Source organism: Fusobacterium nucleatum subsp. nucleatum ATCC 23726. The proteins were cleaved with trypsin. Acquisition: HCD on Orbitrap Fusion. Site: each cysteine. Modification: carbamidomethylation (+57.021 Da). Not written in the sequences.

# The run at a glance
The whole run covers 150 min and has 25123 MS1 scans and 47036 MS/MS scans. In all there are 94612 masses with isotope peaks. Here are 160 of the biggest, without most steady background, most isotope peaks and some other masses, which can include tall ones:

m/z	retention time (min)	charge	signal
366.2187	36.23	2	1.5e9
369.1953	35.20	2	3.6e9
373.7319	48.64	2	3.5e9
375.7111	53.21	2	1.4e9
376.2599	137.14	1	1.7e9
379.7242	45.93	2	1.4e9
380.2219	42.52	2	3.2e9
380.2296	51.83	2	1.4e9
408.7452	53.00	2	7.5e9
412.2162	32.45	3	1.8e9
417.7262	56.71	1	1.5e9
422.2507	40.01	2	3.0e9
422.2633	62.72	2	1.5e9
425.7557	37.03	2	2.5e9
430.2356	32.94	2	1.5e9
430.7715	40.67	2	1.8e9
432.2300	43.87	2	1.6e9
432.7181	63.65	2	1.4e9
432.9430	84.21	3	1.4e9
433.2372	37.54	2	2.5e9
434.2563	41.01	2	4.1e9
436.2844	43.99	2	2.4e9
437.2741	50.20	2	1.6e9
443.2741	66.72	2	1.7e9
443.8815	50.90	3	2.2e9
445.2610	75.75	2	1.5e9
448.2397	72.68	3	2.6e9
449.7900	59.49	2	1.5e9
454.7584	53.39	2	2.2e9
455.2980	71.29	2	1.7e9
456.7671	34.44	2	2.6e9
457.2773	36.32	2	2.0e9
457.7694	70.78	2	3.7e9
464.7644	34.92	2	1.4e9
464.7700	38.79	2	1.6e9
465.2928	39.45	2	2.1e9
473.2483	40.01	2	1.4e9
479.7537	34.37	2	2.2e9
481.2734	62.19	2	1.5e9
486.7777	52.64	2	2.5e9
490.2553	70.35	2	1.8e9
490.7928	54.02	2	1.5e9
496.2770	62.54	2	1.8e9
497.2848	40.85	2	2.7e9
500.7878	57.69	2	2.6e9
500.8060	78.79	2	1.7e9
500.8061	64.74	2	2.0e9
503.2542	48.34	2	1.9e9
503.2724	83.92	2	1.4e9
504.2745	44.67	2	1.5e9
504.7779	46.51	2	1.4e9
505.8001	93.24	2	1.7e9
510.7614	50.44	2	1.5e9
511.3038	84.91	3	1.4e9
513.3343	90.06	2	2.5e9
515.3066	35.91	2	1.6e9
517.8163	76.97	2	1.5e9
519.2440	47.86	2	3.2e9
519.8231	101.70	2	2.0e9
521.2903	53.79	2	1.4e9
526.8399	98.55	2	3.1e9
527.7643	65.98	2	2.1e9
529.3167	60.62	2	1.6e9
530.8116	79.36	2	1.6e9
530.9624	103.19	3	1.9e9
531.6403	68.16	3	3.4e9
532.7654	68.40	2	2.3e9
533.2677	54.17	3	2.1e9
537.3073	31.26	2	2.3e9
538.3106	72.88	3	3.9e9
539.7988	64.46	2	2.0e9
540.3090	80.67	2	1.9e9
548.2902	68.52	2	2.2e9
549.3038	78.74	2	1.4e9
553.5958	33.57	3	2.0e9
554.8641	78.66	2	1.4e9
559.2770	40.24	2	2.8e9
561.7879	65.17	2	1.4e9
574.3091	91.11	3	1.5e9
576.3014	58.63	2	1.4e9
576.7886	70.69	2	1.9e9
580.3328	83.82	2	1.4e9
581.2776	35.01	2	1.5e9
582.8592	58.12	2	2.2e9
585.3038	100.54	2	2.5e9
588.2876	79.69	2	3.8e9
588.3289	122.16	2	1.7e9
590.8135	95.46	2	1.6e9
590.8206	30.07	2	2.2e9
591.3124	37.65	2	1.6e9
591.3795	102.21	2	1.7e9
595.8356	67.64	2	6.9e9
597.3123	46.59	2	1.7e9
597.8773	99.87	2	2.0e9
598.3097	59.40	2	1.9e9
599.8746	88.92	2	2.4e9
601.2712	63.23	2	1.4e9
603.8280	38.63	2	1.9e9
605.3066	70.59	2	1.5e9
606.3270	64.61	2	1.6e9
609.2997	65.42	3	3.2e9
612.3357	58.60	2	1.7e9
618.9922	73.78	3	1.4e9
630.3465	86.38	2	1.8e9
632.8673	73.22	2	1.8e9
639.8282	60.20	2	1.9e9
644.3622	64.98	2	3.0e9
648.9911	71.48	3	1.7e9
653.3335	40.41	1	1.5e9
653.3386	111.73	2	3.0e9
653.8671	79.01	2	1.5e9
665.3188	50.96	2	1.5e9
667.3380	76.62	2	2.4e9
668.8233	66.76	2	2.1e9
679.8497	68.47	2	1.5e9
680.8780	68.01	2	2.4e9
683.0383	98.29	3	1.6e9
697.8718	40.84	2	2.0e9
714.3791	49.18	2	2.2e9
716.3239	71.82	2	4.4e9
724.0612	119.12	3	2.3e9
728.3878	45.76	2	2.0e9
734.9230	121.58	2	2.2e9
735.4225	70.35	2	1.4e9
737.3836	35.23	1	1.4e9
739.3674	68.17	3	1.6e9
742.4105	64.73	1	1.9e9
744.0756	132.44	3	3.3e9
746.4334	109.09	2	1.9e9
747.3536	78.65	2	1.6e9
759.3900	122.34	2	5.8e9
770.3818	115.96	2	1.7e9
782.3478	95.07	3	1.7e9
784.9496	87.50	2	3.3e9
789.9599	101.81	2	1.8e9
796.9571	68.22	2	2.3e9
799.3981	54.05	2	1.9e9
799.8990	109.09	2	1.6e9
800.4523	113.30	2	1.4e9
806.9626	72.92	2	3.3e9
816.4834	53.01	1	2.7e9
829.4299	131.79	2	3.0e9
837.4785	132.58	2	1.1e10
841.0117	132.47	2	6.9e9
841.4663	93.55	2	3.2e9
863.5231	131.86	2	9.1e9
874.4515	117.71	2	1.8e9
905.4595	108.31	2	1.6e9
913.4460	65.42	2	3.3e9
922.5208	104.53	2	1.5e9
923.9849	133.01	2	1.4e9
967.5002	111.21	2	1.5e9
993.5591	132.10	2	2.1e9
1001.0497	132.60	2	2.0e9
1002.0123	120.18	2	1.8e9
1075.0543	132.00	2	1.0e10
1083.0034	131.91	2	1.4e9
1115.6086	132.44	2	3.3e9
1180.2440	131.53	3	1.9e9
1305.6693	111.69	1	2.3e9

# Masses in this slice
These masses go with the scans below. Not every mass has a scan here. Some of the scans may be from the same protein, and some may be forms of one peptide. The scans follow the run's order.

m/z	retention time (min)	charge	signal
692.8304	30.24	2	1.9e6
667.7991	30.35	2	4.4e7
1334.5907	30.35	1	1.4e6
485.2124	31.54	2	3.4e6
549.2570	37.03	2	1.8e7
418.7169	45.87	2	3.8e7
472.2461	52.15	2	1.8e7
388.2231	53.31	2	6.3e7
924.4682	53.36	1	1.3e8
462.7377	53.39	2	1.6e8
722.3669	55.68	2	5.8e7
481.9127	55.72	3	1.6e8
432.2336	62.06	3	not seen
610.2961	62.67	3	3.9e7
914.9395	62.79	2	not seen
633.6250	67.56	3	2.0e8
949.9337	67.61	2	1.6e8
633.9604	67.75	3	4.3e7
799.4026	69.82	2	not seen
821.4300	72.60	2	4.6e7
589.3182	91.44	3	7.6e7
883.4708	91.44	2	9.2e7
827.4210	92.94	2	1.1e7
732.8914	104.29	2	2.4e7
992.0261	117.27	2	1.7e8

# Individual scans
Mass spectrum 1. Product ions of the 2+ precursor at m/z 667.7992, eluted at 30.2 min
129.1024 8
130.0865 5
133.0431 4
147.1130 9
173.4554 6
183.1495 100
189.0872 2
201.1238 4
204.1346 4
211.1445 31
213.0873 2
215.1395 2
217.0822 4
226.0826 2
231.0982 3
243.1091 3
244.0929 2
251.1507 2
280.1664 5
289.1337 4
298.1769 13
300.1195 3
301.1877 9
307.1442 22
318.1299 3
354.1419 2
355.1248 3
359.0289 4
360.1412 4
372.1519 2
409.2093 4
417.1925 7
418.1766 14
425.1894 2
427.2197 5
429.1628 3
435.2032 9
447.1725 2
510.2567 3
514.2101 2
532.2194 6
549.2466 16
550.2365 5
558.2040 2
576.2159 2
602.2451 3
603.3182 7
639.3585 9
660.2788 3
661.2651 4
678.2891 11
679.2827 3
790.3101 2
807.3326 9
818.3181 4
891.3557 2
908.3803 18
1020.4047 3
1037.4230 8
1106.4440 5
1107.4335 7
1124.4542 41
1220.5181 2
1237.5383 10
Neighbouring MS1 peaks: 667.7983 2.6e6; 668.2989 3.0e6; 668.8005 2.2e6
Assignment: PLSETEENQCK
Reliability: 0.99
Protein: Uncharacterized protein (HMPREF0397_1984, D5RFJ9)
What each peak is: {"183.1495": "a2", "1124.4542": "y9", "211.1445": "b2", "307.1442": "y2", "908.3803": "y7", "549.2466": "y4", "418.1766": "y3-NH3", "298.1769": "b3", "678.2891": "y5", "1237.5383": "y10", "807.3326": "y6", "147.1130": "y1", "435.2032": "y3", "129.1024": "y1-H2O", "1037.4230": "y8", "1107.4335": "y9-NH3", "417.1925": "y3-H2O", "532.2194": "y4-NH3", "130.0865": "y1-NH3", "280.1664": "b3-H2O", "1106.4440": "y9-H2O", "427.2197": "b4", "217.0822": "int. SE", "409.2093": "b4-H2O", "661.2651": "y5-NH3", "201.1238": "int. LS", "133.0431": "imm. C(cam)", "360.1412": "int. ETE", "289.1337": "y2-H2O", "510.2567": "b5-H2O", "243.1091": "int. NQ", "231.0982": "int. ET", "300.1195": "int. SET-H2O", "318.1299": "int. SET", "660.2788": "y5-H2O", "1020.4047": "y8-NH3", "213.0873": "int. ET-H2O", "372.1519": "int. ENQ", "226.0826": "int. EN-H2O", "447.1725": "int. SETE", "891.3557": "y7-NH3", "244.0929": "int. EN", "189.0872": "int. SE-CO", "1220.5181": "y10-NH3", "790.3101": "y6-NH3", "354.1419": "int. ENQ-H2O"}

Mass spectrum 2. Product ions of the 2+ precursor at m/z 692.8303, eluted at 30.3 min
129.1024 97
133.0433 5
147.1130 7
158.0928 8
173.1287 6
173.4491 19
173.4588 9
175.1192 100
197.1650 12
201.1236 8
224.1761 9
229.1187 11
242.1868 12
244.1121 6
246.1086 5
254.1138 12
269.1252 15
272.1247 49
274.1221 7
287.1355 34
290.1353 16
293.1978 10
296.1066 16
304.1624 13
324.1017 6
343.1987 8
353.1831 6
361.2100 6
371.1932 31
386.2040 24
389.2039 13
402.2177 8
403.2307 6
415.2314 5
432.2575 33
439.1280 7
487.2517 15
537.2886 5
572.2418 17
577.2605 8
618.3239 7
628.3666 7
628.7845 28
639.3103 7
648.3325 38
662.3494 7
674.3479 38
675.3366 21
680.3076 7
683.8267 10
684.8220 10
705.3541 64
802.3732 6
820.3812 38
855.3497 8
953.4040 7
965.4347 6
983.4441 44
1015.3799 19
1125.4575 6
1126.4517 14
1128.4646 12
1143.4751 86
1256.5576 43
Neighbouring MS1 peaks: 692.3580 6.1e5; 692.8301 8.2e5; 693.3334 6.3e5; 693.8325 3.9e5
Assignment: KLCYDSADREK
Reliability: 0.99
Protein: Uncharacterized protein (HMPREF0397_1984, D5RFJ9)
What each peak is: {"129.1024": "y1-H2O", "1143.4751": "y9", "705.3541": "y6", "983.4441": "y8", "1256.5576": "y10", "820.3812": "y7", "432.2575": "y3", "628.7845": "y10(2+)", "572.2418": "y9(2+)", "1126.4517": "y9-NH3", "242.1868": "b2", "683.8267": "precursor-H2O(2+)", "224.1761": "b2-H2O", "402.2177": "b3", "680.3076": "b5", "618.3239": "y5", "439.1280": "int. CYD", "953.4040": "b8", "147.1130": "y1", "802.3732": "y7-H2O", "965.4347": "y8-H2O", "1125.4575": "y9-H2O", "353.1831": "y6(2+)", "133.0433": "imm. C(cam)", "415.2314": "y3-NH3"}

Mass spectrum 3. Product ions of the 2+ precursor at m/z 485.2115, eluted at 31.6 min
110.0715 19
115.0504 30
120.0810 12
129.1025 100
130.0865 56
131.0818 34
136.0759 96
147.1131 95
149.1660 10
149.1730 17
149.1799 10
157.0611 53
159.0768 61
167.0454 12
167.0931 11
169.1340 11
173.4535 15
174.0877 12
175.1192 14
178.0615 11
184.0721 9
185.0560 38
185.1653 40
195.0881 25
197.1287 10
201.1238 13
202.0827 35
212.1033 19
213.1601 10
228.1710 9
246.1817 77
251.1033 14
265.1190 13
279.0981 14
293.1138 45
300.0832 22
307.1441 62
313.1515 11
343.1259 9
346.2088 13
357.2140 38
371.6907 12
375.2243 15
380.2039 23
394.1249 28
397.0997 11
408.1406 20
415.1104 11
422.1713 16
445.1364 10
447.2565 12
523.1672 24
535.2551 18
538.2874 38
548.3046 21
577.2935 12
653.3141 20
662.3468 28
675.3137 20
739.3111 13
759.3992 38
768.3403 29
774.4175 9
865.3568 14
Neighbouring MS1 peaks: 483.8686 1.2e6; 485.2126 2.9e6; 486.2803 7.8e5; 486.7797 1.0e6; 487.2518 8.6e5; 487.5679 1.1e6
Assignment: SNDDYEVK
Reliability: 0.99
Protein: Uncharacterized protein (HMPREF0397_1984, D5RFJ9)
What each peak is: {"129.1025": "y1-H2O", "136.0759": "imm. Y", "147.1131": "y1", "246.1817": "y2", "130.0865": "y1-NH3", "357.2140": "y3-H2O", "538.2874": "y4", "185.0560": "b2-NH3", "202.0827": "b2", "768.3403": "y6", "394.1249": "int. DDY", "523.1672": "int. DDYE", "300.0832": "b3-NH3", "653.3141": "y5", "408.1406": "int. DYE", "375.2243": "y3", "865.3568": "y7-NH3", "174.0877": "a2", "415.1104": "b4-NH3", "228.1710": "y2-H2O", "184.0721": "b2-H2O"}

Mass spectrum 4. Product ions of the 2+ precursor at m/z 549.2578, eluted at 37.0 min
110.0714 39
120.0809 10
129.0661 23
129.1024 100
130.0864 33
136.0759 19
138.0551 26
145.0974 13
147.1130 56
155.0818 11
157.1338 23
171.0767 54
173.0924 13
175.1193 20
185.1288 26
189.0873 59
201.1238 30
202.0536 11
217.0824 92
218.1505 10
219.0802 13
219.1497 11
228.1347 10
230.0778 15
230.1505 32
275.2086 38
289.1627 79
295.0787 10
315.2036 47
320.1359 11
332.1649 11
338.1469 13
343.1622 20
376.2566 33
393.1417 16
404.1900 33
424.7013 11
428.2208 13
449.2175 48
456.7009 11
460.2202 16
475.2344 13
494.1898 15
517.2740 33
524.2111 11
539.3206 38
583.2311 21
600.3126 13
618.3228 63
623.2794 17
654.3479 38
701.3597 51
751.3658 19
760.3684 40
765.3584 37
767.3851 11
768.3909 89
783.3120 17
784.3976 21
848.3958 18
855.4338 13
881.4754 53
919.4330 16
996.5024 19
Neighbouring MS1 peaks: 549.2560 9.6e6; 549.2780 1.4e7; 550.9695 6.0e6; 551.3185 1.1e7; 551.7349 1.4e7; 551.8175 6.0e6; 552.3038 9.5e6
Assignment: AEHGEVCPAK
Reliability: 0.99
Protein: Alkyl hydroperoxide reductase C (ahpC, D5RDF0)
What each peak is: {"129.1024": "y1-H2O", "147.1130": "y1", "449.2175": "y8(2+)", "315.2036": "y3", "760.3684": "y7", "110.0714": "imm. H", "130.0864": "y1-NH3", "201.1238": "y2-NH3", "623.2794": "b6", "783.3120": "b7", "475.2344": "y4", "173.0924": "a2", "338.1469": "b3", "524.2111": "b5", "320.1359": "b3-H2O", "218.1505": "y2"}

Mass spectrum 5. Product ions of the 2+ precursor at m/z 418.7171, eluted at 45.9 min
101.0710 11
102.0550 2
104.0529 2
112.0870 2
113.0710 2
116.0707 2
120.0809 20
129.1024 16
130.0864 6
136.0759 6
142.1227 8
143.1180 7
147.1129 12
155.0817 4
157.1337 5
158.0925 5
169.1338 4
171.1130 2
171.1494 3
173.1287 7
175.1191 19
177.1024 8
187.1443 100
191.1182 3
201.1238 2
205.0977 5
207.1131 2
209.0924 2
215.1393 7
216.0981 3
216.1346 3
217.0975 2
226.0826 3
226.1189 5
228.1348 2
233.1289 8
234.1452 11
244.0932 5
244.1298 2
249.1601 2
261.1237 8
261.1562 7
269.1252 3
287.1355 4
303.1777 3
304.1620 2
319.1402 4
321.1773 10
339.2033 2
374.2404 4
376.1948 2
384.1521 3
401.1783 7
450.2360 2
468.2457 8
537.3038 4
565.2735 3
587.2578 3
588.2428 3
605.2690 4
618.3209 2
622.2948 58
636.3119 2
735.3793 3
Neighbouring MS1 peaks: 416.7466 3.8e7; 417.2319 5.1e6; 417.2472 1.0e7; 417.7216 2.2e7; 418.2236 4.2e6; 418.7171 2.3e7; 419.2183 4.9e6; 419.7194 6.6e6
Assignment: TIGFNER
Reliability: 0.98
Protein: Uncharacterized protein (HMPREF0397_1984, D5RFJ9)
What each peak is: {"187.1443": "a2", "622.2948": "y5", "120.0809": "imm. F", "175.1191": "y1", "177.1024": "int. GF-CO", "143.1180": "int. IG-CO", "215.1393": "b2", "401.1783": "y3-NH3", "158.0925": "y1-NH3", "244.0932": "int. NE", "205.0977": "int. GF", "605.2690": "y5-NH3", "287.1355": "y2-NH3", "319.1402": "int. GFN", "565.2735": "y4", "735.3793": "y6", "216.0981": "int. NE-CO", "226.0826": "int. NE-H2O", "304.1620": "y2", "112.0870": "imm. R-NH3", "171.1130": "int. IG", "102.0550": "imm. E"}

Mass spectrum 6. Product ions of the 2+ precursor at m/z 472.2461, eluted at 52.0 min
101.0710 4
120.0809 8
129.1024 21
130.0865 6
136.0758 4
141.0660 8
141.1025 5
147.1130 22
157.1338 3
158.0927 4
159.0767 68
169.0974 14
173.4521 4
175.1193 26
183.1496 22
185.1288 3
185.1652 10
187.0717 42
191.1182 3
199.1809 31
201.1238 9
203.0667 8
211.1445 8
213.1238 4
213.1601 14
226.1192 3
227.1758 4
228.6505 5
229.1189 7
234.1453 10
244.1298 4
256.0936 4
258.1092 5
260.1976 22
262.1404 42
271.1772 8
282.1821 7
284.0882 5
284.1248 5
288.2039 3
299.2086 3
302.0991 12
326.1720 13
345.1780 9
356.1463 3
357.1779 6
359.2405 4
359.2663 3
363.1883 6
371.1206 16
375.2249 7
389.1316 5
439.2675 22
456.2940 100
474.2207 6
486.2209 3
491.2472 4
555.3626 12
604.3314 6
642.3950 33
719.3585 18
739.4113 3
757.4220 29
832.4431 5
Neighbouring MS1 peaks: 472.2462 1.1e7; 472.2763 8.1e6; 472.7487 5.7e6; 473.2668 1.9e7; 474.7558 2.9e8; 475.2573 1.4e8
Assignment: DADSVPALR
Reliability: 0.99
Protein: Uncharacterized protein (HMPREF0397_1984, D5RFJ9)
What each peak is: {"456.2940": "y4", "159.0767": "a2", "187.0717": "b2", "642.3950": "y6", "757.4220": "y7", "175.1193": "y1", "439.2675": "y4-NH3", "371.1206": "b4-H2O", "169.0974": "int. PA", "302.0991": "b3", "555.3626": "y5", "271.1772": "y2-NH3", "203.0667": "int. DS", "282.1821": "int. PAL", "389.1316": "b4", "284.0882": "b3-H2O", "228.6505": "y4(2+)", "141.1025": "int. PA-CO", "359.2405": "y3", "158.0927": "y1-NH3", "185.1288": "int. AL", "157.1338": "int. AL-CO", "288.2039": "y2", "739.4113": "y7-H2O"}

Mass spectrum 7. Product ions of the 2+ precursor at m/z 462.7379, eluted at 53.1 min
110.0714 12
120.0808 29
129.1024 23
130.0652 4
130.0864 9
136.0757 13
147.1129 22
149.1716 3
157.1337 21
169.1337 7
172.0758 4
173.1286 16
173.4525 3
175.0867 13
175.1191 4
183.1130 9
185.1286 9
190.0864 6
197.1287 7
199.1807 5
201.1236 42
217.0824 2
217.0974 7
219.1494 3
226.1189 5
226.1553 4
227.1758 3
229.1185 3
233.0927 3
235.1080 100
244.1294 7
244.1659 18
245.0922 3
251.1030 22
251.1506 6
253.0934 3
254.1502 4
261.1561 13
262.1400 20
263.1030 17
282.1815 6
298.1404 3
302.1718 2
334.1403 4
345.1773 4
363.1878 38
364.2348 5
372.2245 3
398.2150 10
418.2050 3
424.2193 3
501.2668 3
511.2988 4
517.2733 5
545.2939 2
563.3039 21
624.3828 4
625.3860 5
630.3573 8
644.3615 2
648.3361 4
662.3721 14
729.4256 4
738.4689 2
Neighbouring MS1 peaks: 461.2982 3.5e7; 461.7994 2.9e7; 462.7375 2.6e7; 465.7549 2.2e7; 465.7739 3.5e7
Assignment: DFVTVTDK
Reliability: 0.98
Protein: Alkyl hydroperoxide reductase C (ahpC, D5RDF0)
What each peak is: {"235.1080": "a2", "201.1236": "int. VT", "363.1878": "y3", "120.0808": "imm. F", "129.1024": "y1-H2O", "147.1129": "y1", "563.3039": "y5", "262.1400": "y2", "263.1030": "b2", "173.1286": "int. VT-CO", "662.3721": "y6", "130.0864": "y1-NH3", "183.1130": "int. VT-H2O", "244.1294": "y2-H2O", "345.1773": "y3-H2O", "245.0922": "b2-H2O", "644.3615": "y6-H2O", "545.2939": "y5-H2O", "217.0824": "int. TD", "302.1718": "int. TVT"}

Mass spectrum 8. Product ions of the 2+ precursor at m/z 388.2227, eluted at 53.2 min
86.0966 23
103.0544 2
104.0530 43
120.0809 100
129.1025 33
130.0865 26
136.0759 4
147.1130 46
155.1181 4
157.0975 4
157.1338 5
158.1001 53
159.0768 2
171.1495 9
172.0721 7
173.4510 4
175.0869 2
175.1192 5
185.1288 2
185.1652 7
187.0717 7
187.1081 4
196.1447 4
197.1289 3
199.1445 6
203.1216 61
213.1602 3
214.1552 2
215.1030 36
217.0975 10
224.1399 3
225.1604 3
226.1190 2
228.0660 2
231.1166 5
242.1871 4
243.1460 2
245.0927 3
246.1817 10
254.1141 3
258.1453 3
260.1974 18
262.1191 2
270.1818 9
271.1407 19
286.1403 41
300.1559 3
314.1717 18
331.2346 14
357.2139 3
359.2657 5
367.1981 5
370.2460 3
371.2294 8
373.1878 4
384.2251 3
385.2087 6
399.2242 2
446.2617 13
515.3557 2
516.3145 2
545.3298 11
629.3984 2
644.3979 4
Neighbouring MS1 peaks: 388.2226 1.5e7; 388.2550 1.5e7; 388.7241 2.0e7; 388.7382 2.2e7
Assignment: MVVDALK
Reliability: 0.99
Protein: Uncharacterized protein (HMPREF0397_1984, D5RFJ9)
What each peak is: {"203.1216": "a2", "147.1130": "y1", "104.0530": "imm. M", "286.1403": "int. VDA", "129.1025": "y1-H2O", "130.0865": "y1-NH3", "86.0966": "imm. L/I", "314.1717": "int. VVD", "260.1974": "y2", "331.2346": "y3", "446.2617": "y4", "545.3298": "y5", "385.2087": "int. VVDA", "231.1166": "b2", "644.3979": "y6", "242.1871": "y2-H2O", "300.1559": "int. DAL", "399.2242": "int. VDAL"}

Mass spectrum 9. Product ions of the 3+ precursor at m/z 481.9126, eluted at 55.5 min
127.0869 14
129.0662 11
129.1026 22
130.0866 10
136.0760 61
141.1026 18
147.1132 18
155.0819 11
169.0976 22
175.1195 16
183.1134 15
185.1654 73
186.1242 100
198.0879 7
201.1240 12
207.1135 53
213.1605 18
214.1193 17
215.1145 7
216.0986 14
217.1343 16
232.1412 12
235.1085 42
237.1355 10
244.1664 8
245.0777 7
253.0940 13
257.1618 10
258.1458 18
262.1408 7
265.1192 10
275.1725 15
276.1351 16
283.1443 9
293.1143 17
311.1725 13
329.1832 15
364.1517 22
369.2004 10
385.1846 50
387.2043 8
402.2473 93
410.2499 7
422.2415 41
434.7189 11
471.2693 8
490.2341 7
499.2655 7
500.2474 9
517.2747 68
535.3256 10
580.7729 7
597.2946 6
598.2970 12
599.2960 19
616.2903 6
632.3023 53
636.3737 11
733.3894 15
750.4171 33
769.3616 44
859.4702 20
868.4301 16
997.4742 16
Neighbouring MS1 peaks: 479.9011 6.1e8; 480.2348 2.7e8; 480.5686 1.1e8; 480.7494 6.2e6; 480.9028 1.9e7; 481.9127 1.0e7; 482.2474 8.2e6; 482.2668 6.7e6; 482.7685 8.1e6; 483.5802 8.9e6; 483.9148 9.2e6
Assignment: IVAYEVHDN(deam)GIGR
Reliability: 0.99
Protein: Alkyl hydroperoxide reductase C (ahpC, D5RDF0)
What each peak is: {"402.2473": "y4", "185.1654": "a2", "517.2747": "y5", "136.0760": "imm. Y", "632.3023": "y6", "207.1135": "int. AY-CO", "385.1846": "y7(2+)", "769.3616": "y7", "235.1085": "int. AY", "364.1517": "int. AYE", "213.1605": "b2", "293.1143": "int. YE", "175.1195": "y1", "997.4742": "y9", "868.4301": "y8", "253.0940": "int. HD", "232.1412": "y2", "434.7189": "y8(2+)", "237.1355": "int. VH", "265.1192": "int. YE-CO", "500.2474": "y5-NH3", "490.2341": "y9-H2O(2+)", "580.7729": "y10(2+)", "215.1145": "y2-NH3", "616.2903": "y11(2+)"}

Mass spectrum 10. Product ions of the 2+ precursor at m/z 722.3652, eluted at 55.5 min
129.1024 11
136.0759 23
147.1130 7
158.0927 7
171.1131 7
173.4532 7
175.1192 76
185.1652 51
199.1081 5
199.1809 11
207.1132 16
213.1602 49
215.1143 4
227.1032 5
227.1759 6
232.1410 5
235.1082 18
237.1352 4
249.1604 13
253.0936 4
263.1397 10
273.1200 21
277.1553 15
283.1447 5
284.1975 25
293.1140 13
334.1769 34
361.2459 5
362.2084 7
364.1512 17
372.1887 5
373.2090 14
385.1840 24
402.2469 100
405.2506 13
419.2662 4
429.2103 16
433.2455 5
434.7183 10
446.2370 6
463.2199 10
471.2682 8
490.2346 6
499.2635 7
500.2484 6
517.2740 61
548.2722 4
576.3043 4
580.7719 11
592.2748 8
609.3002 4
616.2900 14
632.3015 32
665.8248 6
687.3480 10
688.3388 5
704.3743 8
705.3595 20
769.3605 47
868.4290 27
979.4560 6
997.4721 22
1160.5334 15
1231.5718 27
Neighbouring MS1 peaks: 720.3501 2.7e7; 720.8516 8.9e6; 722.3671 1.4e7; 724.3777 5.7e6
The same neutral mass as scan 9, at another charge and at about the same time. Shared peaks include that scan's y6, y7, y7(2+), y8, y8(2+), y9, y10(2+) and y11(2+).
Assignment: IVAYEVHDN(deam)GIGR
Reliability: 0.99
Protein: Alkyl hydroperoxide reductase C (ahpC, D5RDF0)
What each peak is: {"402.2469": "y4", "175.1192": "y1", "517.2740": "y5", "185.1652": "a2", "213.1602": "b2", "769.3605": "y7", "334.1769": "int. VAY", "632.3015": "y6", "1231.5718": "y11", "868.4290": "y8", "284.1975": "b3", "385.1840": "y7(2+)", "136.0759": "imm. Y", "997.4721": "y9", "235.1082": "int. AY", "364.1512": "int. AYE", "207.1132": "int. AY-CO", "1160.5334": "y10", "616.2900": "y11(2+)", "293.1140": "int. YE", "580.7719": "y10(2+)", "434.7183": "y8(2+)", "463.2199": "int. VAYE", "158.0927": "y1-NH3", "171.1131": "int. VA", "979.4560": "y9-H2O", "665.8248": "y12(2+)", "490.2346": "y9-H2O(2+)", "500.2484": "y5-NH3", "232.1410": "y2", "576.3043": "b5", "237.1352": "int. VH", "215.1143": "y2-NH3", "253.0936": "int. HD"}

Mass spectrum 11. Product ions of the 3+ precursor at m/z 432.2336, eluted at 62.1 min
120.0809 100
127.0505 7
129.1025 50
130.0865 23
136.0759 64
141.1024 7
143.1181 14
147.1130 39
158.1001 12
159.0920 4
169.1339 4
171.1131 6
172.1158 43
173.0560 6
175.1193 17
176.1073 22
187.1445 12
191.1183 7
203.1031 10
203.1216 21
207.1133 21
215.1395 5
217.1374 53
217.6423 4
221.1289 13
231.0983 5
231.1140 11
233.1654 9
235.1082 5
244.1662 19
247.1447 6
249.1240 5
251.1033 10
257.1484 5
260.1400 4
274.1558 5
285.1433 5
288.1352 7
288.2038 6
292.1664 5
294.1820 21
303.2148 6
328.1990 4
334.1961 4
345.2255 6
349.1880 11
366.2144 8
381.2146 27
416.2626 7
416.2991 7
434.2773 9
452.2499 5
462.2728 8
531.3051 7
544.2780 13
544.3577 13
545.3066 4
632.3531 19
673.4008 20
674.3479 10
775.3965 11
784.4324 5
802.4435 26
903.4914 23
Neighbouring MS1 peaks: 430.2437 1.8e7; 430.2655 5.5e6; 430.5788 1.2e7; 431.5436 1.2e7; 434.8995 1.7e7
Assignment: MIFTEEQLRK
Reliability: 0.99
Protein: Uncharacterized protein (HMPREF0397_1984, D5RFJ9)
What each peak is: {"120.0809": "imm. F", "217.1374": "a2", "129.1025": "y1-H2O", "147.1130": "y1", "802.4435": "y6", "130.0865": "y1-NH3", "903.4914": "y7", "673.4008": "y5", "544.3577": "y4", "416.2991": "y3", "303.2148": "y2", "452.2499": "y7(2+)", "784.4324": "y6-H2O", "328.1990": "y5-H2O(2+)"}

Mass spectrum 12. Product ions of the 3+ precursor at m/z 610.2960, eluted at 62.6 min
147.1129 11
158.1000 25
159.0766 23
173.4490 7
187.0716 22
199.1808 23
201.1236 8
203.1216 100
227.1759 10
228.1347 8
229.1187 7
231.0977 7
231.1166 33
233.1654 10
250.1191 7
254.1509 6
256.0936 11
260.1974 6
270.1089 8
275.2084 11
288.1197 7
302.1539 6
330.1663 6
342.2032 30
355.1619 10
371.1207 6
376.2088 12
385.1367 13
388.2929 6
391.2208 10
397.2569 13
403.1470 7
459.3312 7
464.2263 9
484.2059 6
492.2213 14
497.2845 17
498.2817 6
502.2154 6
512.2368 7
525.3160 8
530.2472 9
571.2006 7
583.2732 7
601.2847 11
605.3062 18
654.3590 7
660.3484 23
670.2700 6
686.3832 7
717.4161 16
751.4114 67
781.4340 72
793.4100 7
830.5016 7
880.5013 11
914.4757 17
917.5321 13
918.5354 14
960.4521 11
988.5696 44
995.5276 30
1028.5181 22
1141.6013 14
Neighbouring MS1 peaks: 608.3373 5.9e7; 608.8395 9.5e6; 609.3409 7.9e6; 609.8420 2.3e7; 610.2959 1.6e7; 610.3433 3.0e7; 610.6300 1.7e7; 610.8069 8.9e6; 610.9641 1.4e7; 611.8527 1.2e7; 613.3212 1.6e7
Assignment: ADDGTEVINYPEQHIK
Reliability: 0.99
Protein: Uncharacterized protein (HMPREF0397_1984, D5RFJ9)
What each peak is: {"751.4114": "y6", "342.2032": "int. EVI", "159.0766": "a2", "1028.5181": "y8", "187.0716": "b2", "605.3062": "int. PEQHI", "914.4757": "y7", "492.2213": "int. PEQH", "1141.6013": "y9", "397.2569": "y3", "376.2088": "y6(2+)", "147.1129": "y1", "355.1619": "int. PEQ", "525.3160": "y4", "270.1089": "int. GTE-H2O", "654.3590": "y5", "403.1470": "int. DGTE", "288.1197": "int. GTE", "571.2006": "b6-H2O", "260.1974": "y2", "670.2700": "b7-H2O", "330.1663": "int. TEV"}

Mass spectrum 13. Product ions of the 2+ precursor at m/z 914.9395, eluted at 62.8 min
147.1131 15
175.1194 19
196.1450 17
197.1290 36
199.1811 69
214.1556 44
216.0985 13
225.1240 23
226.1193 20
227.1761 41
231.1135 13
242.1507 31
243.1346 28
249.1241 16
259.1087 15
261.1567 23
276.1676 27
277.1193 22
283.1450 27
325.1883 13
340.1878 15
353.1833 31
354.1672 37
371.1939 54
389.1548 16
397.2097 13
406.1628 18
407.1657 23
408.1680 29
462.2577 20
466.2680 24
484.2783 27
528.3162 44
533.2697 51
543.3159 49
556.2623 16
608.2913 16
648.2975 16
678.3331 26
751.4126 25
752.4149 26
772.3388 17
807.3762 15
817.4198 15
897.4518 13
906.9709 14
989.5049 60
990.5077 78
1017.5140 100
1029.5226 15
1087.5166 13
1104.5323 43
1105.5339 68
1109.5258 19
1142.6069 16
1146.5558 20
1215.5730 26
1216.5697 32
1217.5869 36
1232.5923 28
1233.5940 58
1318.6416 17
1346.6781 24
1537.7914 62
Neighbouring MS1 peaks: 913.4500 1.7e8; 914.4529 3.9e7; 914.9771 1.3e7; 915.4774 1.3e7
Assignment: ADDGTEVINYPEQHIK
Reliability: 0.60
Protein: Uncharacterized protein (HMPREF0397_1984, D5RFJ9), if the peptide is right
What each peak is: {"751.4126": "y6", "147.1131": "y1", "897.4518": "y7-NH3"}
Another precursor seems to contribute: QIELIENGGKVDQETR [z=2] - y1 175.1194, b2 242.1507, y2 276.1676, b3 371.1939, b4 484.2783, y4 533.2697, y5 648.2975, y9 989.5049, y11 1232.5923

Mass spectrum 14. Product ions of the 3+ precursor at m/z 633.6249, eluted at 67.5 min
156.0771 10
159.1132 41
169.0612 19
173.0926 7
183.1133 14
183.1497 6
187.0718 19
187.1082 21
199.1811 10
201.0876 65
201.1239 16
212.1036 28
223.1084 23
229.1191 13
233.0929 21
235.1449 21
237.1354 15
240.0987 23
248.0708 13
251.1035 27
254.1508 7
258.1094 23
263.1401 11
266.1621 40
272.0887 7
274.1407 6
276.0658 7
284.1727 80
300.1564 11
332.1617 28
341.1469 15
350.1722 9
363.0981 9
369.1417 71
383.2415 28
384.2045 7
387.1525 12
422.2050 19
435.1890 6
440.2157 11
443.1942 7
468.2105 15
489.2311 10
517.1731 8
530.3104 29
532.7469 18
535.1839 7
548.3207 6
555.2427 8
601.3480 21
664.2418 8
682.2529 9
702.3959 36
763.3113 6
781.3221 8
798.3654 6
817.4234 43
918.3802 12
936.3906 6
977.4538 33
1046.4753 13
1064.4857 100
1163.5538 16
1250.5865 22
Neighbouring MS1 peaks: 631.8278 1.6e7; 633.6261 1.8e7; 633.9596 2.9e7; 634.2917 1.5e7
Assignment: EGAEVYSVSCDTAFVHK
Reliability: 0.99
Protein: Alkyl hydroperoxide reductase C (ahpC, D5RDF0)
What each peak is: {"1064.4857": "y9", "284.1727": "y2", "369.1417": "b4-H2O", "201.0876": "int. AE", "817.4234": "y7", "159.1132": "int. SV-CO", "266.1621": "y2-H2O", "702.3959": "y6", "977.4538": "y8", "530.3104": "y4", "383.2415": "y3", "332.1617": "int. VYS-H2O", "251.1035": "int. YS", "240.0987": "b3-H2O", "258.1094": "b3", "223.1084": "int. YS-CO", "1250.5865": "y11", "233.0929": "int. YS-H2O", "235.1449": "int. VY-CO", "601.3480": "y5", "187.1082": "int. SV", "187.0718": "b2", "169.0612": "b2-H2O", "532.7469": "y9(2+)", "1163.5538": "y10", "201.1239": "int. EV-CO", "237.1354": "int. VH", "468.2105": "b5-H2O", "229.1191": "int. EV", "248.0708": "int. SC", "1046.4753": "y9-H2O", "387.1525": "b4", "300.1564": "int. AEV", "263.1401": "int. VY", "489.2311": "y8(2+)", "350.1722": "int. VYS", "363.0981": "int. SCD", "384.2045": "int. FVH", "173.0926": "int. TA", "276.0658": "int. CD", "274.1407": "int. SVS", "435.1890": "int. DTAF"}

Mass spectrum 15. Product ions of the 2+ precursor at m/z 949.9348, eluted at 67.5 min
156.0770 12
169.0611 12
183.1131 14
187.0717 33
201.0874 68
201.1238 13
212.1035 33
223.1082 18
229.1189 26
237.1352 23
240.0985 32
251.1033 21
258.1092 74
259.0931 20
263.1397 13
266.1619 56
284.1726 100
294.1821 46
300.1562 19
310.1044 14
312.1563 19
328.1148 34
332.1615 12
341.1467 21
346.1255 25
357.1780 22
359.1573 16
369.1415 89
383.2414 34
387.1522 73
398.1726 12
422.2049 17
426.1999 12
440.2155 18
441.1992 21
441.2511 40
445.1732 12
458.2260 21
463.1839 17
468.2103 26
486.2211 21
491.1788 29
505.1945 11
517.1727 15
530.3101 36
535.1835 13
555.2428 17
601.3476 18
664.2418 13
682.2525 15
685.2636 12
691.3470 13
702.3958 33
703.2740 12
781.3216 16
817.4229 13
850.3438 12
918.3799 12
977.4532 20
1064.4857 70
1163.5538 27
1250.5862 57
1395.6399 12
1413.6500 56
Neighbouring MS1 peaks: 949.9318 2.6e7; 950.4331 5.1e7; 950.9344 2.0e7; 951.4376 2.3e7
The same neutral mass as scan 14, at another charge and at about the same time. Recurring here: scan 14's y4, y5, y6, y7, y8, y9, y10 and y11.
Assignment: EGAEVYSVSCDTAFVHK
Reliability: 0.99
Protein: Alkyl hydroperoxide reductase C (ahpC, D5RDF0)
What each peak is: {"284.1726": "y2", "369.1415": "b4-H2O", "258.1092": "b3", "387.1522": "b4", "1064.4857": "y9", "201.0874": "int. AE", "1250.5862": "y11", "266.1619": "y2-H2O", "1413.6500": "y12", "530.3101": "y4", "383.2414": "y3", "187.0717": "b2", "702.3958": "y6", "240.0985": "b3-H2O", "1163.5538": "y10", "468.2103": "b5-H2O", "229.1189": "int. EV", "237.1352": "int. VH", "357.1780": "int. GAEV", "458.2260": "a5", "251.1033": "int. YS", "486.2211": "b5", "977.4532": "y8", "300.1562": "int. AEV", "223.1082": "int. YS-CO", "601.3476": "y5", "359.1573": "a4", "201.1238": "int. EV-CO", "817.4229": "y7", "263.1397": "int. VY", "169.0611": "b2-H2O", "1395.6399": "y12-H2O"}

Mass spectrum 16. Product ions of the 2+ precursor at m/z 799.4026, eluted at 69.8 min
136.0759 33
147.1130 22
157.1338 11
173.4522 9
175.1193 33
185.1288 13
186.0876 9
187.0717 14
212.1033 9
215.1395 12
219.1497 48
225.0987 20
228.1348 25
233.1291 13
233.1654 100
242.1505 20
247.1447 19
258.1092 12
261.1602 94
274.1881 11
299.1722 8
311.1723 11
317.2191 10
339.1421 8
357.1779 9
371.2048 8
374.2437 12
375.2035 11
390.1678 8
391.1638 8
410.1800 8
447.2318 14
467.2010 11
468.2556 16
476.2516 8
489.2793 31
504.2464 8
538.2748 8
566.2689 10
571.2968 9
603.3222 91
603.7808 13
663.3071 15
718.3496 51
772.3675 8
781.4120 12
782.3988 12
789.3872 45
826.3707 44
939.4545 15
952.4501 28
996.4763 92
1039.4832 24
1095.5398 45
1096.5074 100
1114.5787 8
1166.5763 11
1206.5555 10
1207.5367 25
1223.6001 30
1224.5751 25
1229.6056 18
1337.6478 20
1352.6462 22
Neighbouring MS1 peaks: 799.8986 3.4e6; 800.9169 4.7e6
Assignment: IFLQGSYAN(deam)NTNVR
Reliability: 0.90
Lower-ranked matches: IFLQGSYANN(deam)TNVR [0.05]
Positional isomers that this scan does not fully resolve.
Protein: Uncharacterized protein (HMPREF0397_1984, D5RFJ9)
What each peak is for the leading candidate: {"233.1654": "a2", "1096.5074": "y10", "261.1602": "b2", "603.3222": "y5", "718.3496": "y6", "789.3872": "y7", "136.0759": "imm. Y", "175.1193": "y1", "489.2793": "y4", "952.4501": "y8", "1207.5367": "y11-NH3", "1039.4832": "y9", "1337.6478": "y12", "242.1505": "int. LQ", "187.0717": "int. AN(deam)", "603.7808": "y11-H2O(2+)", "374.2437": "b3", "274.1881": "y2", "1206.5555": "y11-H2O", "186.0876": "int. QG", "299.1722": "int. LQG", "772.3675": "y7-NH3", "371.2048": "y3-NH3"}

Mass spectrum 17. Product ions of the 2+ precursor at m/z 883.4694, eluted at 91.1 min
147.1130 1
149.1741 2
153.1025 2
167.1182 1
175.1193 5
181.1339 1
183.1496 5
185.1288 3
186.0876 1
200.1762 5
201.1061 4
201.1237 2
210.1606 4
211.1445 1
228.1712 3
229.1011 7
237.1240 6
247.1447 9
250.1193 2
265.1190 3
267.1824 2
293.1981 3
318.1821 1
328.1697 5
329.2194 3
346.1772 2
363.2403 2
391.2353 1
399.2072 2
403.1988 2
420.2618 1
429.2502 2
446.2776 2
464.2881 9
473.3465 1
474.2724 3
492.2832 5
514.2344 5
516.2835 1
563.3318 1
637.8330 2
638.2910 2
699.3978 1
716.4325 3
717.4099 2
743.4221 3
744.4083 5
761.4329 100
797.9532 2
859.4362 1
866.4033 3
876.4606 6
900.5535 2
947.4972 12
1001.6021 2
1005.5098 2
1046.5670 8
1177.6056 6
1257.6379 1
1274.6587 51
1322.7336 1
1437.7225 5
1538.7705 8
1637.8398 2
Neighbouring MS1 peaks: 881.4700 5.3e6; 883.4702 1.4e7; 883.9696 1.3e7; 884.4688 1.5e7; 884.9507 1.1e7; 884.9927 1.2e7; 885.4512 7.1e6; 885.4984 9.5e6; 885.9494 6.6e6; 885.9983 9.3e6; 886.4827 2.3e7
Assignment: KVTYPMVADPTGFLAR
Reliability: 0.99
Protein: Alkyl hydroperoxide reductase C (ahpC, D5RDF0)
What each peak is: {"761.4329": "y7", "1274.6587": "y12", "947.4972": "y9", "464.2881": "a4", "1046.5670": "y10", "1538.7705": "y14", "229.1011": "int. PM", "1177.6056": "y11", "237.1240": "int. TY-CO", "876.4606": "y8", "1437.7225": "y13", "328.1697": "int. PMV", "492.2832": "b4", "175.1193": "y1", "514.2344": "int. PMVAD", "200.1762": "a2", "744.4083": "y7-NH3", "201.1061": "int. PM-CO", "210.1606": "b2-H2O", "185.1288": "int. LA", "228.1712": "b2", "329.2194": "b3", "474.2724": "b4-H2O", "265.1190": "int. TY", "743.4221": "y7-H2O", "201.1237": "int. VT", "1637.8398": "y15", "637.8330": "y12(2+)", "1005.5098": "b9", "399.2072": "int. PMVA", "403.1988": "int. PTGF", "211.1445": "b2-NH3", "1257.6379": "y12-NH3", "563.3318": "y5", "859.4362": "y8-NH3", "516.2835": "int. PTGFL", "318.1821": "int. GFL"}

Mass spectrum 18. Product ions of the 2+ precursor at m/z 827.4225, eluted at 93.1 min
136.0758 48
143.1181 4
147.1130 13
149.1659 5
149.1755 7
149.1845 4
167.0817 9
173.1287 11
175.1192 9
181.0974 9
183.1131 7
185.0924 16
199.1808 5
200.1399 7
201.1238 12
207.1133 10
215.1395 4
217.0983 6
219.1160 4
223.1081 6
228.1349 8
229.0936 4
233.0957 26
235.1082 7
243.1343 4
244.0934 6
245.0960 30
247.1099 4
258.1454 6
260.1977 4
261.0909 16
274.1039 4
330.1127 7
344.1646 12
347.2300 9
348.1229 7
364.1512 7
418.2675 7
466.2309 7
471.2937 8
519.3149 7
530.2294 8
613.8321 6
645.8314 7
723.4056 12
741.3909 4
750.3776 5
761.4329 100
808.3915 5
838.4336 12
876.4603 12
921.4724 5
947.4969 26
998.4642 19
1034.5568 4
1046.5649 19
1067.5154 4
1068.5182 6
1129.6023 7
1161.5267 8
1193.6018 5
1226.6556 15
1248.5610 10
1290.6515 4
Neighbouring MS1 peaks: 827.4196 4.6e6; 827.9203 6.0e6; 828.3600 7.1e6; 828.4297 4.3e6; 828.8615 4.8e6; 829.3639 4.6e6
Compared with scan 17, this peptide measures about 112.09 Da lighter. The peaks in common include that scan's y1, y7, y8, y9 and y10.
Assignment: VTYPM(ox)VADPTGFLAR
Reliability: 0.99
Protein: Alkyl hydroperoxide reductase C (ahpC, D5RDF0)
What each peak is: {"761.4329": "y7", "136.0758": "imm. Y", "947.4969": "y9", "1046.5649": "y10", "1226.6556": "y12-CH4SO", "876.4603": "y8", "201.1238": "b2", "344.1646": "int. PM(ox)V", "173.1287": "a2", "175.1192": "y1", "530.2294": "int. PM(ox)VAD", "1129.6023": "y11-CH4SO", "183.1131": "b2-H2O", "645.8314": "y12(2+)", "613.8321": "y12-CH4SO(2+)", "1193.6018": "y11", "1290.6515": "y12"}
Another precursor seems to contribute: EMFSYCDGFTASLK [z=2] - y1 147.1130, y2 260.1977, b2 261.0909, y3 347.2300, y4 418.2675, y5 519.3149, y7 723.4056, y8 838.4336, y9 998.4642, y10 1161.5267, y11 1248.5610

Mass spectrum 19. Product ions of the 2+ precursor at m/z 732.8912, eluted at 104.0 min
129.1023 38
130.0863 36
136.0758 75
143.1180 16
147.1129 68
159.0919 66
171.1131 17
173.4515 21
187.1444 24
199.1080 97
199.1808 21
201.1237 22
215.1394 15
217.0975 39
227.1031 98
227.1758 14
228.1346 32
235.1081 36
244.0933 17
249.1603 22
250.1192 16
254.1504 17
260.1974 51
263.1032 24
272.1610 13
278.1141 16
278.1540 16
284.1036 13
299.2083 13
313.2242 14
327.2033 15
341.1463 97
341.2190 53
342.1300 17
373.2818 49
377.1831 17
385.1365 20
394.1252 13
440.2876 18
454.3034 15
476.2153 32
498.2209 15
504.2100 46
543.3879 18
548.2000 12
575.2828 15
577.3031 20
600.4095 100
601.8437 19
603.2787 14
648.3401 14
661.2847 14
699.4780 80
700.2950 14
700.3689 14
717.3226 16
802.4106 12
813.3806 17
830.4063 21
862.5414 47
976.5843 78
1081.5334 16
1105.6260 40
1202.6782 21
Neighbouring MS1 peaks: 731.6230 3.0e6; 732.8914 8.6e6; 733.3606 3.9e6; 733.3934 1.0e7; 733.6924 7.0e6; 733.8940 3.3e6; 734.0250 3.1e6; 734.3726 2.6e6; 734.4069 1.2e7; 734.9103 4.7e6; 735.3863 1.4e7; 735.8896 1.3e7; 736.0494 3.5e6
Assignment: FDPENYVGGILIK
Reliability: 0.99
Protein: Uncharacterized protein (HMPREF0397_1984, D5RFJ9)
What each peak is: {"600.4095": "y6", "341.1463": "int. PEN", "699.4780": "y7", "976.5843": "y9", "136.0758": "imm. Y", "147.1129": "y1", "341.2190": "int. GGIL", "260.1974": "y2", "373.2818": "y3", "862.5414": "y8", "504.2100": "int. PENY", "1105.6260": "y10", "129.1023": "y1-H2O", "235.1081": "a2", "130.0863": "y1-NH3", "228.1346": "int. GGI", "263.1032": "b2", "1202.6782": "y11", "601.8437": "y11(2+)", "543.3879": "y5", "342.1300": "int. DPE", "377.1831": "int. NYV", "327.2033": "int. VGGI", "603.2787": "int. PENYV"}

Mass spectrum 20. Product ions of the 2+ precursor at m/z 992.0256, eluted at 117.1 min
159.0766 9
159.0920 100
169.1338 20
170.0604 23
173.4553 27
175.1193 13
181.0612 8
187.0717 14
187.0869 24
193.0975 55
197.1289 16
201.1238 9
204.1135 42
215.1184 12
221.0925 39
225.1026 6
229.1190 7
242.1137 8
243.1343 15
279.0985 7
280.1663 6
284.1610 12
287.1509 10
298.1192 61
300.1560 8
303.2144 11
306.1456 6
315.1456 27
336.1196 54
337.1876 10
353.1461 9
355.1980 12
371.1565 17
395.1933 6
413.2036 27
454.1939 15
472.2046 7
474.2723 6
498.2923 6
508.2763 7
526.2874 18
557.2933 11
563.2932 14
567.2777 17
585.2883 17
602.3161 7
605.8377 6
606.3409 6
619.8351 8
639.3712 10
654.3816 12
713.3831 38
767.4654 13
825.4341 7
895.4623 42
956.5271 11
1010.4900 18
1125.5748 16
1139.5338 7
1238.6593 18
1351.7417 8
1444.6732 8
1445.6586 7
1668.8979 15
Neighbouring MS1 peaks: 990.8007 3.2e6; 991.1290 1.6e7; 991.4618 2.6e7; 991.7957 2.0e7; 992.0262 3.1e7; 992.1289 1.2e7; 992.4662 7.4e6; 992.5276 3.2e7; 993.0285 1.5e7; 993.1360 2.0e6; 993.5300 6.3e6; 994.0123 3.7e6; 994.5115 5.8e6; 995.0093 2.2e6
Assignment: WQPGSETLKPSLDLIGEL
Reliability: 0.60
Protein: Alkyl hydroperoxide reductase C (ahpC, D5RDF0), if the peptide is right
What each peak is: {"159.0920": "imm. W", "298.1192": "b2-NH3", "413.2036": "int. PSLD", "315.1456": "b2", "526.2874": "int. PSLDL", "1010.4900": "b9-NH3", "585.2883": "int. PGSETL", "371.1565": "int. PGSE", "1668.8979": "y16", "243.1343": "y2-H2O", "956.5271": "y9", "639.3712": "int. PSLDLI", "287.1509": "a2", "300.1560": "y3-H2O", "242.1137": "int. PGS", "472.2046": "int. PGSET"}

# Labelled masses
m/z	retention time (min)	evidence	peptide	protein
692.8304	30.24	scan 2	KLCYDSADREK	Uncharacterized protein (D5RFJ9)
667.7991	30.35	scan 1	PLSETEENQCK	Uncharacterized protein (D5RFJ9)
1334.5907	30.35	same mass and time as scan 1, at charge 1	PLSETEENQCK	Uncharacterized protein (D5RFJ9)
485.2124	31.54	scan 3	SNDDYEVK	Uncharacterized protein (D5RFJ9)
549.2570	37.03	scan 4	AEHGEVCPAK	ahpC
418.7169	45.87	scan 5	TIGFNER	Uncharacterized protein (D5RFJ9)
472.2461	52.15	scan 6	DADSVPALR	Uncharacterized protein (D5RFJ9)
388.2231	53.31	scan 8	MVVDALK	Uncharacterized protein (D5RFJ9)
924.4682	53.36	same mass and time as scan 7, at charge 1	DFVTVTDK	ahpC
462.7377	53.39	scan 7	DFVTVTDK	ahpC
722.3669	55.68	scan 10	IVAYEVHDN(deam)GIGR	ahpC
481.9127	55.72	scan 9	IVAYEVHDN(deam)GIGR	ahpC
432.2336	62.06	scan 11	MIFTEEQLRK	Uncharacterized protein (D5RFJ9)
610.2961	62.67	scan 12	ADDGTEVINYPEQHIK	Uncharacterized protein (D5RFJ9)
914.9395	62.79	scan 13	ADDGTEVINYPEQHIK (uncertain)	Uncharacterized protein (D5RFJ9), if the peptide is right
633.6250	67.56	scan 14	EGAEVYSVSCDTAFVHK	ahpC
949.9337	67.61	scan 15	EGAEVYSVSCDTAFVHK	ahpC
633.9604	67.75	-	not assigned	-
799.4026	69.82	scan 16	IFLQGSYAN(deam)NTNVR (site uncertain)	Uncharacterized protein (D5RFJ9)
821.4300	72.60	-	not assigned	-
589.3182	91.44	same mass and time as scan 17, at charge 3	KVTYPMVADPTGFLAR	ahpC
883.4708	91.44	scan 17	KVTYPMVADPTGFLAR	ahpC
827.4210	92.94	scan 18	VTYPM(ox)VADPTGFLAR	ahpC
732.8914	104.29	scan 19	FDPENYVGGILIK	Uncharacterized protein (D5RFJ9)
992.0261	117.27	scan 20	WQPGSETLKPSLDLIGEL (uncertain)	ahpC, if the peptide is right

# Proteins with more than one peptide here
- Scans 1, 2, 3, 5, 6, 8, 11, 12, 16 and 19: 10 peptides of Uncharacterized protein (HMPREF0397_1984, D5RFJ9). These scans cover residues 1-10, 14-24, 29-42, 61-82, 155-163, 173-201 and 291-301 of its 318 residues. Scan 13 may belong here too.
- Scans 4, 7, 9, 10, 14, 15, 17 and 18: 6 peptides of Alkyl hydroperoxide reductase C (ahpC, D5RDF0). These scans cover residues 22-29, 66-82, 93-108, 133-145 and 161-170 of its 188 residues. Scan 20 may belong here too.